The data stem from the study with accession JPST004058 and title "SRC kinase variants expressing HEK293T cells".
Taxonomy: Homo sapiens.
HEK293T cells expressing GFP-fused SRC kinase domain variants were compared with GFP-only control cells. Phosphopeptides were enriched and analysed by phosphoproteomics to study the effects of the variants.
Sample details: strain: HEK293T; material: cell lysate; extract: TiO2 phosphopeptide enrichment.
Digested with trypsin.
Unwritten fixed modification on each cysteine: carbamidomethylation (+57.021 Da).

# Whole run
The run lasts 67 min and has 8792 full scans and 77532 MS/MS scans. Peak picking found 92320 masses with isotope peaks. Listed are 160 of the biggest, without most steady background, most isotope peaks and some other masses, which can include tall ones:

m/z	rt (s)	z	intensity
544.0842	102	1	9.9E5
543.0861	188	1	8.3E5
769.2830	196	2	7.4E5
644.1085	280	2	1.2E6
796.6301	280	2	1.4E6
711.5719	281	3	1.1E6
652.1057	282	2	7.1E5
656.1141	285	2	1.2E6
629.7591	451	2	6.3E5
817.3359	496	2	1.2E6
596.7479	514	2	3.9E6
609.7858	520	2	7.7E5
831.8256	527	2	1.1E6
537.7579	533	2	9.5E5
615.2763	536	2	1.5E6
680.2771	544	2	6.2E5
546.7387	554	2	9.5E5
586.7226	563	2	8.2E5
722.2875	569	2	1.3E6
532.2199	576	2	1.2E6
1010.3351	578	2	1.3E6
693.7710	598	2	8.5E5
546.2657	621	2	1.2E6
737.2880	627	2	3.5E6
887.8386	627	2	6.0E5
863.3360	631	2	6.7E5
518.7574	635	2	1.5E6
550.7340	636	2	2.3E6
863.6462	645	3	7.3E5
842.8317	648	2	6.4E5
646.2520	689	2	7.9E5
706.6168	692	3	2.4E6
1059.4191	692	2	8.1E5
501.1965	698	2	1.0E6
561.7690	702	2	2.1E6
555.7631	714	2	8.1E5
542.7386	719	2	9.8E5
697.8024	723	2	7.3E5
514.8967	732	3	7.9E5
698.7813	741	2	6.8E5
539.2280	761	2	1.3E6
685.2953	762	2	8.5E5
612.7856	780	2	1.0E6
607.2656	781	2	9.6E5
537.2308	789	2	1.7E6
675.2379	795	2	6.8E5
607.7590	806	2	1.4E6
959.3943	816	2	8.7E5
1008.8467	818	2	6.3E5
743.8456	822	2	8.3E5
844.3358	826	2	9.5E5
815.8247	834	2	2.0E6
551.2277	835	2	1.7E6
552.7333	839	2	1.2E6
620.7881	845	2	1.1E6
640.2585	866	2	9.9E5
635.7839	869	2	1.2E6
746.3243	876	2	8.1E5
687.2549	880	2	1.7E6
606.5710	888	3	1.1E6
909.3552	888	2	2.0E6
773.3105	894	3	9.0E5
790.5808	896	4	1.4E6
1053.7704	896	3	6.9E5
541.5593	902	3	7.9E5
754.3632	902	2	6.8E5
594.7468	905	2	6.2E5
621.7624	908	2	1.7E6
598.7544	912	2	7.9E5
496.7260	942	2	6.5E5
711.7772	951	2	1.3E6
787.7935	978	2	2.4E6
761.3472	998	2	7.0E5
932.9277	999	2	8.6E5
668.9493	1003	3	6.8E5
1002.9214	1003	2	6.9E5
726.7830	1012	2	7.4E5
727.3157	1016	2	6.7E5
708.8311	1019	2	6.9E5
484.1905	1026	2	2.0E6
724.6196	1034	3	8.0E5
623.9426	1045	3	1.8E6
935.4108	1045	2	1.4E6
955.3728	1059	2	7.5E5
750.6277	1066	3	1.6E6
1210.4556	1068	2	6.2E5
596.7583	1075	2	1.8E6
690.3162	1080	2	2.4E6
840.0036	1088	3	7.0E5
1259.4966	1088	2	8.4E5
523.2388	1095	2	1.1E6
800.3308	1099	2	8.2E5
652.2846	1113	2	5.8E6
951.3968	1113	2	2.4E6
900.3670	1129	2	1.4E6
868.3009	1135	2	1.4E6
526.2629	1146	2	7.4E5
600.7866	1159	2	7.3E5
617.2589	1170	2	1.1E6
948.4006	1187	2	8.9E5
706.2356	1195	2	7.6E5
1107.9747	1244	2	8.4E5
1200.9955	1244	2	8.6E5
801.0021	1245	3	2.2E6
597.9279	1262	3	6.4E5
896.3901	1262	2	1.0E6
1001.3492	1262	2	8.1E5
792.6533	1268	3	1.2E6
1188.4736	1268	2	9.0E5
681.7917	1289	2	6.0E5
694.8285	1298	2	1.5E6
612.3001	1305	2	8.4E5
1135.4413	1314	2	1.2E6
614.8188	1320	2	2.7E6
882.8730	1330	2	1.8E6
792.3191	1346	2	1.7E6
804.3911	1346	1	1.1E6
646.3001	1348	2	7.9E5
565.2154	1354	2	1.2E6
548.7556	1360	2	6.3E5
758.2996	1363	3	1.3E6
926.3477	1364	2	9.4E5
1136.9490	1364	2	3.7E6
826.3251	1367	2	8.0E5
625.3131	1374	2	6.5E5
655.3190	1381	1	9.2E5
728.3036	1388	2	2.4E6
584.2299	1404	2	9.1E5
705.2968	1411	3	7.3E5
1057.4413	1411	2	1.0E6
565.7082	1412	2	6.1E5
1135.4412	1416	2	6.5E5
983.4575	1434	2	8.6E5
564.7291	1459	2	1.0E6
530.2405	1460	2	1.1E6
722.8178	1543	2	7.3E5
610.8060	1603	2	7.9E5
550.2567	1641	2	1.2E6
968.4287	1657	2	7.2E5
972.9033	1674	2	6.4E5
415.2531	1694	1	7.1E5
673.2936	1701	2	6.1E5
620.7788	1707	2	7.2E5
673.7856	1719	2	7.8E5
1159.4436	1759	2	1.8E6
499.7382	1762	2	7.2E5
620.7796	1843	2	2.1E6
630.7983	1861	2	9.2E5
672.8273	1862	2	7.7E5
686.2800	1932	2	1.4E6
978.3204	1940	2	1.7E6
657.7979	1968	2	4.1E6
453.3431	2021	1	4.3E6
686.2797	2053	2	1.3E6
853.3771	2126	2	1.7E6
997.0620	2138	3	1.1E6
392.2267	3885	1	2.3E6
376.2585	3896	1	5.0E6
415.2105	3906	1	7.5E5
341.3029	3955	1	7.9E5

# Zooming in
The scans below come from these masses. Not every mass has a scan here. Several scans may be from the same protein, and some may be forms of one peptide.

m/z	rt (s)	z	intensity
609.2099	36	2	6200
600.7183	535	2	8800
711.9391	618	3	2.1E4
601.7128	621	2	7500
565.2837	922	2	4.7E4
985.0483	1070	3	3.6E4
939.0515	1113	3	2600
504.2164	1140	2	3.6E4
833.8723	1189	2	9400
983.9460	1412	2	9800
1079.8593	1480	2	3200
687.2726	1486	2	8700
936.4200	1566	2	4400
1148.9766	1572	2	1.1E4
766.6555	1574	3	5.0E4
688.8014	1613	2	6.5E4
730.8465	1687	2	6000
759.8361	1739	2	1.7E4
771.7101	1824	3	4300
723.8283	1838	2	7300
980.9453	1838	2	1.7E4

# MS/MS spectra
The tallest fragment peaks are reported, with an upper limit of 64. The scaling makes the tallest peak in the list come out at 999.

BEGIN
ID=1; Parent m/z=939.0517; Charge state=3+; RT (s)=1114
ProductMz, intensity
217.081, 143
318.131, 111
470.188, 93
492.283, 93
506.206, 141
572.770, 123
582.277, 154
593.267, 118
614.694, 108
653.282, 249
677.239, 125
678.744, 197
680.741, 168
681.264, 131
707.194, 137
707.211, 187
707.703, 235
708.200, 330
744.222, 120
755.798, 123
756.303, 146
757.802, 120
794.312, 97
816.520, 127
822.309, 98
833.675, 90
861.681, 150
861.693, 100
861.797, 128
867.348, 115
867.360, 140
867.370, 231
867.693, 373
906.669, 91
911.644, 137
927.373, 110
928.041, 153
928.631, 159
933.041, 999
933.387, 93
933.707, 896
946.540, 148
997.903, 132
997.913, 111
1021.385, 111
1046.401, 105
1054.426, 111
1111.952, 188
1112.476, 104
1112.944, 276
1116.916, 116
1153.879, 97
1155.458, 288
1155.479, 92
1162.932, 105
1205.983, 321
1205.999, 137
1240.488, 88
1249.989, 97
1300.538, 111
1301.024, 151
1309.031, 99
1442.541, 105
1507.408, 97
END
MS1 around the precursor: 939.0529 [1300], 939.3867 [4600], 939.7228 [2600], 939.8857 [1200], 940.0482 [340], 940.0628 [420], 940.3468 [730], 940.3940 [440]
Peak assignments: b2 = 217.081, b3 = 318.131, y4 = 492.283, b5 = 506.206, y11-18^2 = 572.770, a8 = 794.312, b8 = 822.309, precursor-18^3 = 933.041, precursor-17^3 = 933.387, y18^2 = 1054.426, y19^2 = 1111.952, y20^2 = 1155.458, y21^2 = 1205.983, y22-18^2 = 1240.488
Ranked matches:
- SETSTSDNTETY[+79.9663]QENTSSSGHPTFK 50%
- SETSTSDNTETYQENTSSS[+79.9663]GHPTFK 15%
- SETSTSDNTETYQENTSS[+79.9663]SGHPTFK 10%
- SETSTSDNTETYQENTS[+79.9663]SSGHPTFK 10%

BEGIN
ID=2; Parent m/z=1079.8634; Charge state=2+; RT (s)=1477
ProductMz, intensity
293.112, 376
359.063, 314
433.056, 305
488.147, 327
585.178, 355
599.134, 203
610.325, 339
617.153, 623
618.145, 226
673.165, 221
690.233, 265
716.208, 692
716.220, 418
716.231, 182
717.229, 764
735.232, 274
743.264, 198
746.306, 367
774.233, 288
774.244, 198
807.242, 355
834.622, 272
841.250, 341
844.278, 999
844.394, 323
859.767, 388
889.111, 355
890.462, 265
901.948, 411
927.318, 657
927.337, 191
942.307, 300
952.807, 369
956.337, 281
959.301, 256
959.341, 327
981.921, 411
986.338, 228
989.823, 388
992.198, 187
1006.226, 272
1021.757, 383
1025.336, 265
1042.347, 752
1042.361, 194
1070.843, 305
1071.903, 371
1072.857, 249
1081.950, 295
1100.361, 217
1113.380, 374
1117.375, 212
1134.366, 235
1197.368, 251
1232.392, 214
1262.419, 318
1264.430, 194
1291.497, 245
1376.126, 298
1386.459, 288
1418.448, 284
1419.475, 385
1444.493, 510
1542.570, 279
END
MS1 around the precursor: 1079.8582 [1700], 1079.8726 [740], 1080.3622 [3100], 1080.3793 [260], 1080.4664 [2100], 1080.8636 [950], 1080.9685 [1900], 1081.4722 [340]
Peak assignments: y2-18 = 293.112, b2 = 359.063, b4-18 = 599.134, b4 = 617.153, b5 = 716.220, b7 = 844.278, y8 = 927.318, b8 = 959.301, y9 = 1042.347, precursor-18^2 = 1070.843, y10 = 1113.380, b10 = 1117.375, b11 = 1232.392, y13 = 1386.459, b13 = 1418.448, y15 = 1542.570
Ranked matches:
- DY[+79.9663]EEVGADSADGEDEGEEY 99%

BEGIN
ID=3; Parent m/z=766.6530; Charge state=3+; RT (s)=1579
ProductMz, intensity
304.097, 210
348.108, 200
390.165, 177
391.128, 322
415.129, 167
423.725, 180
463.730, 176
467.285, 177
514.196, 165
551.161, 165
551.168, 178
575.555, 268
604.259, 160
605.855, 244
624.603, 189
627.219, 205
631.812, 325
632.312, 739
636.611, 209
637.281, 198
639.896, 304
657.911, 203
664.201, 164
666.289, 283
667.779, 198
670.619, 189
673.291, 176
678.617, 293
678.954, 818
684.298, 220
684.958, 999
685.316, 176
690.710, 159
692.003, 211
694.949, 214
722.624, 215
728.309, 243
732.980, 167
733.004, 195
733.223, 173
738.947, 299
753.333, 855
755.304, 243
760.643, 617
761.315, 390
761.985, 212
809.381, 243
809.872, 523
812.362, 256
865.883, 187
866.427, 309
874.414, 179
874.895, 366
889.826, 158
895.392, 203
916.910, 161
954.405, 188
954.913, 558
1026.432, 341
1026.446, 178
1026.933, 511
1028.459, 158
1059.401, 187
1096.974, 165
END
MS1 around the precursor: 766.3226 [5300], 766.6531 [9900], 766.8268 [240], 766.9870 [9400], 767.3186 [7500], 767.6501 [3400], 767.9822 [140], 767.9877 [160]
Peak assignments: no ion series assigned
Ranked matches: none found

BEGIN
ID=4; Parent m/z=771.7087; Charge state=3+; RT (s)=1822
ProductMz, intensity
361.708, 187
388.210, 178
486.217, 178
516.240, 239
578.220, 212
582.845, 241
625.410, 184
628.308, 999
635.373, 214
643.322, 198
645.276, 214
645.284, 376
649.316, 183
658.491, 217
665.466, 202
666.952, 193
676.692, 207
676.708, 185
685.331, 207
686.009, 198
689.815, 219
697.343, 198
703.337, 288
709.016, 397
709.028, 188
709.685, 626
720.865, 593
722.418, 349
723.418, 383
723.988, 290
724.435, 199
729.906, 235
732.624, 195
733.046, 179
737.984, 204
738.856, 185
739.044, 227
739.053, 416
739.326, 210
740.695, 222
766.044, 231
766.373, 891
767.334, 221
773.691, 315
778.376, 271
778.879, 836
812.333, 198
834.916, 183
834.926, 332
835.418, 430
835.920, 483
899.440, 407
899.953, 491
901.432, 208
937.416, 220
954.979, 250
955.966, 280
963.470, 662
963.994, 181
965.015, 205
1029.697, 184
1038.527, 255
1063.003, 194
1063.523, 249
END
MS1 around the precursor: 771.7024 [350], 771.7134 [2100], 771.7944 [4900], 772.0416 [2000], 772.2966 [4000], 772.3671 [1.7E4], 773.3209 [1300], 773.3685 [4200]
Peak assignments: y7^2 = 361.708, QELD internal = 486.217, b5 = 516.240, y12^2 = 628.308, b6 = 645.284, y19^3 = 685.331, y20^3 = 709.016, y14^2 = 720.865, y7 = 722.418, precursor-98^3 = 739.053, y15^2 = 778.376, y16^2 = 834.926, y17^2 = 899.440, y18^2 = 963.470, y20^2 = 1063.003
Ranked matches:
- STAQQELDGKPAS[+79.9663]PTPVIVASH 60%
- STAQQELDGKPASPT[+79.9663]PVIVASH 30%

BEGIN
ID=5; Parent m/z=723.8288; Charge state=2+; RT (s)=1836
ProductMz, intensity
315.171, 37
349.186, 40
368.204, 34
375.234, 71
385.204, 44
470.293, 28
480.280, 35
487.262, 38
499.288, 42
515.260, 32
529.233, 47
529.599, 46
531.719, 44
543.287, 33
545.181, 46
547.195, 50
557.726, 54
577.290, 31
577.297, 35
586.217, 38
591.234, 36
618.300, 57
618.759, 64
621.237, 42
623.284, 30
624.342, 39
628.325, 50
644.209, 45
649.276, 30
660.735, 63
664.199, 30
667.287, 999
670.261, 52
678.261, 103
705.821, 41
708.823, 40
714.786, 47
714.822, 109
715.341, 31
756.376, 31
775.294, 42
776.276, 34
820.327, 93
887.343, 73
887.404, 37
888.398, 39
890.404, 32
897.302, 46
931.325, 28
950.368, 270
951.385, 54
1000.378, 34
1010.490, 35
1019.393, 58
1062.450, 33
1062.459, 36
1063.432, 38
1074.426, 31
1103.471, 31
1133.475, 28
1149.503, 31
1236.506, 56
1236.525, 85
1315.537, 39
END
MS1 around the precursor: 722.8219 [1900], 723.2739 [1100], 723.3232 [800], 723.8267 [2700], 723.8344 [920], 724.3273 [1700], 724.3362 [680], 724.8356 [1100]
Peak assignments: y3 = 375.234, b4 = 385.204, b5-18 = 480.280, y8^2 = 531.719, y5 = 577.297, y10^2 = 618.759, y11^2 = 667.287, precursor-18^2 = 714.822, y6 = 820.327, y8 = 1062.450, y9 = 1149.503, y10 = 1236.506, y11-18 = 1315.537
Ranked matches:
- LPSSIEY[+79.9663]SDLSR 90%
- LPSSIEYS[+79.9663]DLSR 10%

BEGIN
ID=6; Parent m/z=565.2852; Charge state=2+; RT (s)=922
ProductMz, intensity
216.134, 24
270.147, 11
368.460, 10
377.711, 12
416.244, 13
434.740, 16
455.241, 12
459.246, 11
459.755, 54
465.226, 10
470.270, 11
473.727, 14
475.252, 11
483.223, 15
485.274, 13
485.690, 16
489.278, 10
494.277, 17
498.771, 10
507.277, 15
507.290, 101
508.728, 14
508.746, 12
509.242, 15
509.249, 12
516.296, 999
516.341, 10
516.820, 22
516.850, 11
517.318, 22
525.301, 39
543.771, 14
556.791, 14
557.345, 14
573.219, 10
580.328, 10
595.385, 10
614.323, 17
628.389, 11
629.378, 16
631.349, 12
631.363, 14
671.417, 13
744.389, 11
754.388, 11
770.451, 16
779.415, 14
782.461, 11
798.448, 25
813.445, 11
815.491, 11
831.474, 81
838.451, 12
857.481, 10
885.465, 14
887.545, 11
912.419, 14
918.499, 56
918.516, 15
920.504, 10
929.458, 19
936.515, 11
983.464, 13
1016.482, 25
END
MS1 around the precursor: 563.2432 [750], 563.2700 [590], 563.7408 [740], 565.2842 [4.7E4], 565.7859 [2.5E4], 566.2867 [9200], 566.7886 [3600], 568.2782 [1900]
Peak assignments: y2-18 = 216.134, b3-18 = 270.147, y8-98^2 = 416.244, y9-98^2 = 459.755, y8^2 = 465.226, y5-98 = 475.252, b9-18^2 = 483.223, y9^2 = 508.746, y9^2 isotope = 509.249, precursor-98^2 = 516.296, b5 = 557.345, y5 = 573.219, b6 = 628.389, y6-98 = 631.349, b8-98 = 798.448, y8-98 = 831.474, b9-98 = 885.465, y8-17 = 912.419, y9-98 = 918.499, y8 = 929.458, b9 = 983.464, y9 = 1016.482
Ranked matches:
- LSSLRAS[+79.9663]TSK 45%
- LSSLRASTS[+79.9663]K 35%
- LSSLRAST[+79.9663]SK 20%

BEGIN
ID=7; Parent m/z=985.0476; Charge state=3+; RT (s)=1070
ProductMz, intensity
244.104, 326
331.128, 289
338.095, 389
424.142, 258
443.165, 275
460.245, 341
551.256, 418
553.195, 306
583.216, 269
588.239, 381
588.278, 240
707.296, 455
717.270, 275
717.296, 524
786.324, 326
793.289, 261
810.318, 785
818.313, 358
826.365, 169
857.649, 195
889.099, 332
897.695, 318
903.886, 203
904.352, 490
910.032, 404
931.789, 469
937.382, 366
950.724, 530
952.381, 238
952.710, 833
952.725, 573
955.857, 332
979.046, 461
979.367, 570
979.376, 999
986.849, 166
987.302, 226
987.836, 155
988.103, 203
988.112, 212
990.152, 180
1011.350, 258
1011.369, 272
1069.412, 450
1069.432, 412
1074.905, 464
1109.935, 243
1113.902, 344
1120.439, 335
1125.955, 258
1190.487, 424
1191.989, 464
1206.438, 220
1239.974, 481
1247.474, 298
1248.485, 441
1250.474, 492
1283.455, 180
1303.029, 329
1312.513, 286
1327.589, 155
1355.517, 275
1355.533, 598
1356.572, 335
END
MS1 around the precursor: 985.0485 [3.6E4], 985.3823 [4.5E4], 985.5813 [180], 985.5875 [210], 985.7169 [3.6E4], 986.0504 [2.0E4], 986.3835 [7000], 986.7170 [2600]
Peak assignments: b3 = 331.128, b6 = 717.270, y14^2 = 810.318, b7 = 818.313, precursor-98^3 = 952.381, precursor-18^3 = 979.046, precursor-17^3 = 979.367, precursor-18^3 isotope = 979.376, y20-18^2 = 1109.935, b11 = 1206.438, y22^2 = 1247.474, y24^2 = 1355.517
Ranked matches:
- DQSEQETSDADQHVTSNASDSESSY[+79.9663]R 65%
- DQSEQETSDADQHVTSNAS[+79.9663]DSESSYR 5%
- DQSEQETSDADQHVTSNASDS[+79.9663]ESSYR 5%

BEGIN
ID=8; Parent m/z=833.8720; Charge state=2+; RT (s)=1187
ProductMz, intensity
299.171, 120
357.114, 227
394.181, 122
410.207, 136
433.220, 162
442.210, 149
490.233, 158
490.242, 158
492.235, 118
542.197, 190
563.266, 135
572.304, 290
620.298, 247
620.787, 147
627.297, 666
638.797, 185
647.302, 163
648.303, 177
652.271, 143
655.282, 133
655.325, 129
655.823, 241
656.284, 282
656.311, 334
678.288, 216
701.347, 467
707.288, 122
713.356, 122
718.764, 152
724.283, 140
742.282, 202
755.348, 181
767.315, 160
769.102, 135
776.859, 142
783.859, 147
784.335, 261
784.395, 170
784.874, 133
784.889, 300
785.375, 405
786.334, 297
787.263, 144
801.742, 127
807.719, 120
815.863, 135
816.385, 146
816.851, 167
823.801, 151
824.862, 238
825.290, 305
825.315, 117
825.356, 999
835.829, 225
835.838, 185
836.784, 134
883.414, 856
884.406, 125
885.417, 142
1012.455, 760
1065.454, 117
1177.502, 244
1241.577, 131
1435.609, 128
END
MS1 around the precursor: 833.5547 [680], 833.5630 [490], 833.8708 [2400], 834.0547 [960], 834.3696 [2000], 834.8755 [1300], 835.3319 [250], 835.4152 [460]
Peak assignments: LAN internal = 299.171, b2 = 357.114, QQH internal = 394.181, y4 = 433.220, y8^2 = 442.210, y5 = 490.233, b4 = 542.197, y10^2 = 563.266, y11^2 = 620.298, y6 = 627.297, y12-17^2 = 647.302, b5 = 655.282, y12^2 = 655.823, y7 = 755.348, b6-17 = 767.315, b6 = 784.335, precursor-98^2 = 784.889, precursor-18^2 = 824.862, precursor-17^2 = 825.356, y8 = 883.414, y9 = 1012.455, b9 = 1177.502, b12 = 1435.609
Ranked matches:
- Y[+79.9663]LANIEQQHGNSGR 99%

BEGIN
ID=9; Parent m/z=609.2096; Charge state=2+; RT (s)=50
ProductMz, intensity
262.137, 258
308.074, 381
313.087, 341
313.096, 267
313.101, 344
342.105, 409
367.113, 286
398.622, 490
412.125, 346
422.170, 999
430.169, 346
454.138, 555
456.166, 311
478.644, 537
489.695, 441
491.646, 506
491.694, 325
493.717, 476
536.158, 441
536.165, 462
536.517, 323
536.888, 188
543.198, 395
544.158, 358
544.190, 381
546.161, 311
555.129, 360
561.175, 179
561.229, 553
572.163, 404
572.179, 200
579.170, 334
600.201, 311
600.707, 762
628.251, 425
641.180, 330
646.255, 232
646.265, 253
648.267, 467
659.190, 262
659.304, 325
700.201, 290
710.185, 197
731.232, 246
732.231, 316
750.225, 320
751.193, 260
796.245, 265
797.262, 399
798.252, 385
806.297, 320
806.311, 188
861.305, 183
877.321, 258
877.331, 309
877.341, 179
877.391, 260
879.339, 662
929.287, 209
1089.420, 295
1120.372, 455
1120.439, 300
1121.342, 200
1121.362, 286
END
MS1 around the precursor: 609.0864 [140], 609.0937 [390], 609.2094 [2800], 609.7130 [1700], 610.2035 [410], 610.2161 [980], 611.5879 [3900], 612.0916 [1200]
Peak assignments: y2 = 262.137, a2 = 313.096, b6^2 = 398.622, b3 = 412.125, y3 = 422.170, y7-18^2 = 430.169, ACSH internal = 456.166, b7^2 = 478.644, b8^2 = 536.158, b4 = 572.163, precursor-18^2 = 600.201, precursor-17^2 = 600.707, y5-18 = 628.251, b5-18 = 641.180, y5 = 646.265, b5 = 659.190, b6 = 796.245, y6 = 806.297, y7 = 877.331, y8 = 1120.372
Ranked matches:
- PY[+79.9663]ACSHCDK 99%

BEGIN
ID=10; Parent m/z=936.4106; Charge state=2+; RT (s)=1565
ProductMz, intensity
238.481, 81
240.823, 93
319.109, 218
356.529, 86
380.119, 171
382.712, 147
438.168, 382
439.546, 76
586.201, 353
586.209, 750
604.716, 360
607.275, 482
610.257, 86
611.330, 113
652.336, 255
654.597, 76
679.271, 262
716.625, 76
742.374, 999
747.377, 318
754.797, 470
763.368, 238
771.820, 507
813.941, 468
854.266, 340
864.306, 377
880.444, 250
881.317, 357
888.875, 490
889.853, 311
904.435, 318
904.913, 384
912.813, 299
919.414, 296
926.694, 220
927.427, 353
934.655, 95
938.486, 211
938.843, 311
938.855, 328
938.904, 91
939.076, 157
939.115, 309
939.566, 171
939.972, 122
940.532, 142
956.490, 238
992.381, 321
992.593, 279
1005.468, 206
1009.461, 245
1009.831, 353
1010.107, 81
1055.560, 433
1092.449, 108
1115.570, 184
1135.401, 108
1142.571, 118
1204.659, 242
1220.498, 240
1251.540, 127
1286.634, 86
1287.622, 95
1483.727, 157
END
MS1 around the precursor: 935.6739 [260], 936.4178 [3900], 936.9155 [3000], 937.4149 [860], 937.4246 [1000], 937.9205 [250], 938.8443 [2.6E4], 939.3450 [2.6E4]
Peak assignments: b4 = 586.201, y6 = 652.336, b13-17^2 = 754.797, y7-18 = 763.368, y8 = 880.444, b8 = 992.381, b10 = 1220.498, y12 = 1286.634
Ranked matches:
- [+42.0106]-SY[+79.9663]GRPPPDVEGM[+15.9949]TSLK 60%

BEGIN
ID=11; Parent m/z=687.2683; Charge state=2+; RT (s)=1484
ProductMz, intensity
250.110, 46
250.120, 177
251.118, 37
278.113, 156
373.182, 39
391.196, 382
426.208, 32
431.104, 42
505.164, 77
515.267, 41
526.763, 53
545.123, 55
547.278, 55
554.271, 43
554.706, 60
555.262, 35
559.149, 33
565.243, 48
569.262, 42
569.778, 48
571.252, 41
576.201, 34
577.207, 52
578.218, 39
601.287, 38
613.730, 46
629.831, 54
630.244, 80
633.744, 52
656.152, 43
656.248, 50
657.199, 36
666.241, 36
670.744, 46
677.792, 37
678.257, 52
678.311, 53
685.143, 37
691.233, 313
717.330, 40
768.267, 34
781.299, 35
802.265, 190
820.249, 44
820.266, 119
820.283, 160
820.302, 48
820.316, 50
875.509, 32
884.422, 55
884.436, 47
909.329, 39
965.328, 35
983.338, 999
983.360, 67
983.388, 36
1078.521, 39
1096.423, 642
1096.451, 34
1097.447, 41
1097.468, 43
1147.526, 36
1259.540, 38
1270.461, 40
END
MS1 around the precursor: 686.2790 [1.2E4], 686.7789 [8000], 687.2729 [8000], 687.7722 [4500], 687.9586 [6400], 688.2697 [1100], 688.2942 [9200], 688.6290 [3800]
Peak assignments: a2 = 250.120, b2 = 278.113, b3-18 = 373.182, b3 = 391.196, y3 = 505.164, DAY[+79.9663]D internal = 545.123, YIYE internal = 569.262, y4 = 576.201, y9^2 = 630.244, precursor-18^2 = 678.257, y5 = 691.233, b6-17 = 781.299, y6-18 = 802.265, y6 = 820.283, y7-18 = 965.328, y7 = 983.338, y8 = 1096.423
Ranked matches:
- NYIYEDAY[+79.9663]DK 99%

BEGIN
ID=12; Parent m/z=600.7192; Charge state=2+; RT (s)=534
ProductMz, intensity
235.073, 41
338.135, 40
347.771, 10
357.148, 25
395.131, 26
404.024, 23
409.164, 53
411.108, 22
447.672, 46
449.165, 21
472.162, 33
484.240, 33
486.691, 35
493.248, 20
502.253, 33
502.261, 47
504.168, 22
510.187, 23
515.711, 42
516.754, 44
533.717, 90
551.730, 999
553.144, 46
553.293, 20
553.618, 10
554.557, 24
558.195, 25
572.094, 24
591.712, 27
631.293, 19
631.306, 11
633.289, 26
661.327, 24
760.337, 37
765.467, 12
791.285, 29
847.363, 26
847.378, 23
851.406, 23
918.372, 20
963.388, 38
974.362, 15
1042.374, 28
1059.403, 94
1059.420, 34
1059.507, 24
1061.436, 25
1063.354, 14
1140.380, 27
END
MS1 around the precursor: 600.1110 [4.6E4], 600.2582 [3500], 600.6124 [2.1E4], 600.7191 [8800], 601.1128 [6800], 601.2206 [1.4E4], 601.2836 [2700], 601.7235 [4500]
Peak assignments: b5-98 = 472.162, y4-18 = 484.240, y4 = 502.253, precursor-98^2 = 551.730, precursor-18^2 = 591.712, y5 = 631.293, y6 = 760.337, y7 = 847.363
Ranked matches:
- AS[+79.9663]DSEEPEEK 65%
- ASDS[+79.9663]EEPEEK 25%

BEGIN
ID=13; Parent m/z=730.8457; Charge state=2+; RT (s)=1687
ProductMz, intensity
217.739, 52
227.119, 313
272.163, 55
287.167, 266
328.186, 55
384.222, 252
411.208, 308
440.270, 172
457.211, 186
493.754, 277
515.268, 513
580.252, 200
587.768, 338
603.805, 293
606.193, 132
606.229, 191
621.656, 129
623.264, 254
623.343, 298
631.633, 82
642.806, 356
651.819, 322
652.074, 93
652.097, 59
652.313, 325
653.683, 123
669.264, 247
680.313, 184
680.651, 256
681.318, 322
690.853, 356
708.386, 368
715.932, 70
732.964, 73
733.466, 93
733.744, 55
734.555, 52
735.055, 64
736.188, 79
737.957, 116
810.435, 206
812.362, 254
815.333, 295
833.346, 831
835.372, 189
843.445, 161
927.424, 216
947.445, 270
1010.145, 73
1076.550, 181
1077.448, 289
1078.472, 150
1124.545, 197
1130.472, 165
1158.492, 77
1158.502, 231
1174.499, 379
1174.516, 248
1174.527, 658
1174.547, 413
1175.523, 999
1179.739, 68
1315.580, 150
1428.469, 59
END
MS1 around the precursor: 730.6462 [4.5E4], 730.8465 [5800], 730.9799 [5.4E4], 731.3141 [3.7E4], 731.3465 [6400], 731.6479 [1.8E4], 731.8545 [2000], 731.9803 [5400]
Peak assignments: b3 = 287.167, b4 = 384.222, b5 = 515.268, y9^2 = 587.768, y4 = 606.229, y10-18^2 = 642.806, y10^2 = 651.819, y11^2 = 680.313, y6-18 = 815.333, y6 = 833.346, y8 = 1077.448, y9 = 1174.516
Ranked matches:
- TGKPMINLY[+79.9663]TDK 90%
- TGKPMINLYT[+79.9663]DK 10%

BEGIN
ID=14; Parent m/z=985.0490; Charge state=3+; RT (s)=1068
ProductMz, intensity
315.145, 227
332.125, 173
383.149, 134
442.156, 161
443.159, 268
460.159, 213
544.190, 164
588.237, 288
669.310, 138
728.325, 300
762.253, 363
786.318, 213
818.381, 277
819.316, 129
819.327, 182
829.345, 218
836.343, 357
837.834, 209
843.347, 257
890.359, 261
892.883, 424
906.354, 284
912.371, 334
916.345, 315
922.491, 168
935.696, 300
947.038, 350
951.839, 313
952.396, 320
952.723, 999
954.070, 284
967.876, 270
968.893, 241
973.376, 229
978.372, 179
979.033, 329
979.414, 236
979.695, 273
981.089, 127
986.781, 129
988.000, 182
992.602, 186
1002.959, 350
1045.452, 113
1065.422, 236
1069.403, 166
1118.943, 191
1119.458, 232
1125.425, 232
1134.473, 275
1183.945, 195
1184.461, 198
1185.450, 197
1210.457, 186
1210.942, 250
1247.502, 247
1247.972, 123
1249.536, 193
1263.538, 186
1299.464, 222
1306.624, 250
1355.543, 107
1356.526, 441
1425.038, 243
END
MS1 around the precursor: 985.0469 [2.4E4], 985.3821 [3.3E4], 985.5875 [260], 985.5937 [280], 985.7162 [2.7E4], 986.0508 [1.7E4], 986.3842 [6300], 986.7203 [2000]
Peak assignments: b4-18 = 442.156, b4 = 460.159, b5 = 588.237, y6 = 728.325, b15^2 = 836.343, y7 = 843.347, y8-98 = 912.371, precursor-98^3 = 952.396, precursor-98^3 isotope = 952.723, precursor-18^3 = 979.033, y20^2 = 1118.943, y21-98^2 = 1134.473, y11-98 = 1184.461, y22^2 = 1247.502, b24-18^2 = 1299.464, y24^2 = 1355.543
Ranked matches:
- DQSEQETSDADQHVTSNAS[+79.9663]DSESSYR 80%
- DQSEQETSDADQHVTS[+79.9663]NASDSESSYR 5%

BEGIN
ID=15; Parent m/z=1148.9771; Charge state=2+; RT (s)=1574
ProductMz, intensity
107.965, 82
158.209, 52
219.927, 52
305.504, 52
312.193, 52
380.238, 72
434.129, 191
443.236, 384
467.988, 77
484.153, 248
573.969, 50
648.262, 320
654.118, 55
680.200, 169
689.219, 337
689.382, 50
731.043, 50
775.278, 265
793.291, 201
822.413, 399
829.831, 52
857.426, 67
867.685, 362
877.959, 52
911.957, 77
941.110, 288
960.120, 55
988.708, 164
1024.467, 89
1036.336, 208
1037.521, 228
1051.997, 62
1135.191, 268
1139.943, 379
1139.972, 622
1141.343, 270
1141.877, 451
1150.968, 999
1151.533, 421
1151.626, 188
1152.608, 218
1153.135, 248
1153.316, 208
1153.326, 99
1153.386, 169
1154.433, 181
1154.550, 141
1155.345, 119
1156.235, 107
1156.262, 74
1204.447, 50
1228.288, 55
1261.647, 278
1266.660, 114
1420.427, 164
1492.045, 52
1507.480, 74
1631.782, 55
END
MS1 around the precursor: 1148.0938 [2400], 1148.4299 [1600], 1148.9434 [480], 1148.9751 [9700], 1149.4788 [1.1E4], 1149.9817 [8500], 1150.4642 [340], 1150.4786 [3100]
Peak assignments: y4 = 443.236, b6 = 680.200, b7-18 = 775.278, b7 = 793.291, y7 = 822.413, b8 = 1036.336, precursor-18^2 = 1139.972, y11 = 1261.647
Ranked matches:
- DMGSCEIY[+79.9663]PQTIQHNPNGR 60%

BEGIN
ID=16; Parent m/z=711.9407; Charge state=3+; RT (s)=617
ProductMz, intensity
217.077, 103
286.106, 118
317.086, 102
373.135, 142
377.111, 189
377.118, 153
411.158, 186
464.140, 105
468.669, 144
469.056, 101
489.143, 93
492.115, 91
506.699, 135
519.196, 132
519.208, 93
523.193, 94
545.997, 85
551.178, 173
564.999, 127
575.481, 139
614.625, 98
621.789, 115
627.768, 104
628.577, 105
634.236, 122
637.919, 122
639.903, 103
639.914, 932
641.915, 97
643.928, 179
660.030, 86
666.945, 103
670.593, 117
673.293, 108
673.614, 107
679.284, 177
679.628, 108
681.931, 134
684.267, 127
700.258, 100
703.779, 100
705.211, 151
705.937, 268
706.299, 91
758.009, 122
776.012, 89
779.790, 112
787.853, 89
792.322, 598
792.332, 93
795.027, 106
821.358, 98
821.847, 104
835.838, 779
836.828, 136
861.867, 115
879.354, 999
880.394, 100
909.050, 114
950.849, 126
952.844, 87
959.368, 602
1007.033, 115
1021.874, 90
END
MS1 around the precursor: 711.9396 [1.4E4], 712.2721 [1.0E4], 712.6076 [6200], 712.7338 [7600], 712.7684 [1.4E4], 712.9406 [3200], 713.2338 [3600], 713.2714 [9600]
Peak assignments: b3 = 377.111, y3 = 411.158, b4 = 464.140, b10^2 = 519.196, b5 = 551.178, y12-98^2 = 621.789, y18^3 = 639.914, precursor-98^3 = 679.284, b7-18 = 705.211, precursor-18^3 = 705.937, y13^2 = 706.299, y15^2 = 792.322, y16^2 = 835.838, y17^2 = 879.354, y18-17^2 = 950.849, y18^2 = 959.368
Ranked matches:
- TDCSSGDASRPSSDNADS[+79.9663]PK 60%
- TDCSSGDASRPSS[+79.9663]DNADSPK 15%
- TDCSSGDASRPS[+79.9663]SDNADSPK 10%

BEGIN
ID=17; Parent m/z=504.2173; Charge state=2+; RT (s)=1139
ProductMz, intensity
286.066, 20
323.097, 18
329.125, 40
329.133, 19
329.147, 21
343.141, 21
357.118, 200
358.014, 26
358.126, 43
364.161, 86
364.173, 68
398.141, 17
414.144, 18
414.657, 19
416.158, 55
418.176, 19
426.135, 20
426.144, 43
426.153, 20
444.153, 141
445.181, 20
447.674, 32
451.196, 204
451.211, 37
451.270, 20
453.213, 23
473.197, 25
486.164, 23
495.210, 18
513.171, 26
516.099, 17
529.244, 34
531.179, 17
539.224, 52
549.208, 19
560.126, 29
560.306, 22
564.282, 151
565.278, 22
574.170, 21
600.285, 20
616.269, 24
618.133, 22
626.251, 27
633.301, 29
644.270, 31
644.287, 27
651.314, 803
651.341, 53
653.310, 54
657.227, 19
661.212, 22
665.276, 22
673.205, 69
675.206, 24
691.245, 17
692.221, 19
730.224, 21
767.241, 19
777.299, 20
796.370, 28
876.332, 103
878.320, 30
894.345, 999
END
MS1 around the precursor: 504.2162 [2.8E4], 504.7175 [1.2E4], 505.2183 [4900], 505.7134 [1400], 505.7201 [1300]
Peak assignments: a2 = 329.125, b2 = 357.118, y3 = 364.161, a3 = 416.158, LSCG internal = 418.176, b3-18 = 426.144, b3 = 444.153, y7^2 = 447.674, y4 = 451.196, precursor-18^2 = 495.210, b4-18 = 539.224, y5 = 564.282, b5-18 = 626.251, y6-18 = 633.301, b5 = 644.270, y6 = 651.314, y7-18 = 876.332, y7 = 894.345
Ranked matches:
- IY[+79.9663]SLSCGK 99%

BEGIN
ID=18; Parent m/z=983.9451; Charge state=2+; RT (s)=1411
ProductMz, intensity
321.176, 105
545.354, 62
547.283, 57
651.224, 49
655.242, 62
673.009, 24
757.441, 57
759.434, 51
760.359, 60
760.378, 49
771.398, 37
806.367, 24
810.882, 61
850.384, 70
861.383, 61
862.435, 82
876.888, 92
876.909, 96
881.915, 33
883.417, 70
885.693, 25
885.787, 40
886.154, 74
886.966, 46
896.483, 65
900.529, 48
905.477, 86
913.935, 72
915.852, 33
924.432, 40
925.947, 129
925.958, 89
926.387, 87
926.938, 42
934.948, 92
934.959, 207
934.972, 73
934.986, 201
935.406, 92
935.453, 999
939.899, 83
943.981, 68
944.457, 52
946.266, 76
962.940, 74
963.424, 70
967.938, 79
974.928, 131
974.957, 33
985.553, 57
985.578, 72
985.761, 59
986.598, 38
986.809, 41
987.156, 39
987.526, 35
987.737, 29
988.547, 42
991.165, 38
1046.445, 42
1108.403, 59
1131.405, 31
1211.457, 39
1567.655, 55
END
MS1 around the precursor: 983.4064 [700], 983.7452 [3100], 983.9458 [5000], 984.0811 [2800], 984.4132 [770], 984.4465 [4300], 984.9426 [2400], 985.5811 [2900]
Peak assignments: y4 = 545.354, y6 = 757.441, y12-18^2 = 810.882, y13^2 = 876.888, y7 = 924.432, precursor-98^2 = 934.959, precursor-18^2 = 974.928
Ranked matches:
- VDNLTY[+79.9663]RTS[+79.9663]PDTLRR 40%
- VDNLTYRT[+79.9663]S[+79.9663]PDTLRR 40%
- VDNLT[+79.9663]YRTS[+79.9663]PDTLRR 10%

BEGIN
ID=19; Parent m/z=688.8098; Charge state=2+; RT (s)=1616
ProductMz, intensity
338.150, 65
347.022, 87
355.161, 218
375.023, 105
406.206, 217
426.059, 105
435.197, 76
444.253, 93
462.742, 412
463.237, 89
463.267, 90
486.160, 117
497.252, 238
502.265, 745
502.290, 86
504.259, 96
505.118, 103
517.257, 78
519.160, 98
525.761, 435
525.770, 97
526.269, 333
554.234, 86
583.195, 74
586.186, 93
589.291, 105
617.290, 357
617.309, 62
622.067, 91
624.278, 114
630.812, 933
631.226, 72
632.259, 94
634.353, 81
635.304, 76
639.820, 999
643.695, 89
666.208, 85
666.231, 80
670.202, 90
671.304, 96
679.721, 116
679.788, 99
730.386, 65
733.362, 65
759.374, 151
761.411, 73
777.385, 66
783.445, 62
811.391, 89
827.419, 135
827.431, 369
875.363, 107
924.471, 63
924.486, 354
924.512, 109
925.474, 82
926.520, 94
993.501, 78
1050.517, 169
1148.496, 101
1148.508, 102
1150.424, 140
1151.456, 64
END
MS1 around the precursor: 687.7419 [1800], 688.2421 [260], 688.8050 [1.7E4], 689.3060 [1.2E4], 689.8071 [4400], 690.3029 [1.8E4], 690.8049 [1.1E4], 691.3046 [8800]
Peak assignments: b4-98 = 355.161, y8^2 = 462.742, y9-98^2 = 497.252, y4 = 502.265, y10-98^2 = 525.761, y5 = 617.290, y11^2 = 624.278, precursor-98^2 = 639.820, y6 = 730.386, b8-98 = 777.385, y7 = 827.431, b8 = 875.363, y8 = 924.471, y9-98 = 993.501, y10-98 = 1050.517, y10 = 1148.496
Ranked matches:
- EVGS[+79.9663]PPLDPTER 99%

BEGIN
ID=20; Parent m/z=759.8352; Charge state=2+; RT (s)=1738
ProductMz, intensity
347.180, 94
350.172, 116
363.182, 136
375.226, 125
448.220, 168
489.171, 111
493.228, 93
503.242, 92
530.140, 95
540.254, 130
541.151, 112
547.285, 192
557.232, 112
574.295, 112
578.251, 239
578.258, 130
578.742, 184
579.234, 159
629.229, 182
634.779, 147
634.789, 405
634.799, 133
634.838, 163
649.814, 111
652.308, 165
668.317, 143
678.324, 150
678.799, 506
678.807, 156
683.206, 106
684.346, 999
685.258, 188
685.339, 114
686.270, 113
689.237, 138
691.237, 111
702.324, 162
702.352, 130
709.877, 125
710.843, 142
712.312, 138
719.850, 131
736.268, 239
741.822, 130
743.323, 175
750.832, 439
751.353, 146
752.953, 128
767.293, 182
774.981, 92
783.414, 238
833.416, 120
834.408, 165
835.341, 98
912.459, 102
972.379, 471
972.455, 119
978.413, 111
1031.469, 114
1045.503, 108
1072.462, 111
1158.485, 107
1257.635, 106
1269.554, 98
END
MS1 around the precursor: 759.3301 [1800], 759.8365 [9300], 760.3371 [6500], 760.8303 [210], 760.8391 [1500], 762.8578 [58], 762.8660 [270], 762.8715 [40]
Peak assignments: y4 = 448.220, y5 = 547.285, y9^2 = 578.251, y10^2 = 634.789, y6 = 684.346, precursor-98^2 = 710.843, b5 = 736.268, precursor-18^2 = 750.832, y7 = 783.414, b6 = 835.341, y8 = 912.459, b7 = 972.379, b9 = 1158.485
Ranked matches:
- YSLY[+79.9663]EVHVSGER 99%

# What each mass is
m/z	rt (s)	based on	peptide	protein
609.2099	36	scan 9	PY[+79.9663]ACSHCDK	CTCF
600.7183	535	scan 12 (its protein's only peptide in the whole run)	AS[+79.9663]DSEEPEEK (site uncertain)	LNPK (rests on one peptide)
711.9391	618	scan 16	TDCSSGDASRPSSDNADS[+79.9663]PK (site uncertain)	ARHGEF12
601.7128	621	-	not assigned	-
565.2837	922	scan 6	LSSLRAS[+79.9663]TSK (site uncertain)	RPS6
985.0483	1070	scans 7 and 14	DQSEQETSDADQHVTSNAS[+79.9663]DSESSYR (site uncertain)	DLG1
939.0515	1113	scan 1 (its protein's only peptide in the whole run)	SETSTSDNTETY[+79.9663]QENTSSSGHPTFK (uncertain)	RNF138, if the peptide is right (rests on one peptide)
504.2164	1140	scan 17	IY[+79.9663]SLSCGK	NOL10
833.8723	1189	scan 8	Y[+79.9663]LANIEQQHGNSGR	NUP50
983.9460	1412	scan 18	VDNLTY[+79.9663]RTS[+79.9663]PDTLRR (site uncertain)	SRSF2
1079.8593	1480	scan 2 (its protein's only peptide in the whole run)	DY[+79.9663]EEVGADSADGEDEGEEY	TUBA1C (rests on one peptide)
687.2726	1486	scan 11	NYIYEDAY[+79.9663]DK	UBE3C
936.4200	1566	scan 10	[+42.0106]-SY[+79.9663]GRPPPDVEGM[+15.9949]TSLK (uncertain)	SRSF2, if the peptide is right
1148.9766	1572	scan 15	DMGSCEIY[+79.9663]PQTIQHNPNGR (uncertain)	COPB2, if the peptide is right
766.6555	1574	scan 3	not assigned	-
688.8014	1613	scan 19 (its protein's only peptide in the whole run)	EVGS[+79.9663]PPLDPTER	KIFBP (rests on one peptide)
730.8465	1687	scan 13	TGKPMINLY[+79.9663]TDK (site uncertain)	TAF15
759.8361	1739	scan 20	YSLY[+79.9663]EVHVSGER	AFDN
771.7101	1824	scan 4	STAQQELDGKPAS[+79.9663]PTPVIVASH (site uncertain)	COPB2
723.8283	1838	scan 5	LPSSIEY[+79.9663]SDLSR (site uncertain)	UBE3C
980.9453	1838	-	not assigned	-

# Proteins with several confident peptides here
- Scans 5 and 11: 2 peptides of Ubiquitin-protein ligase E3C (UBE3C, Q15386). These scans cover residues 219-230 and 730-739 of its 1083 residues.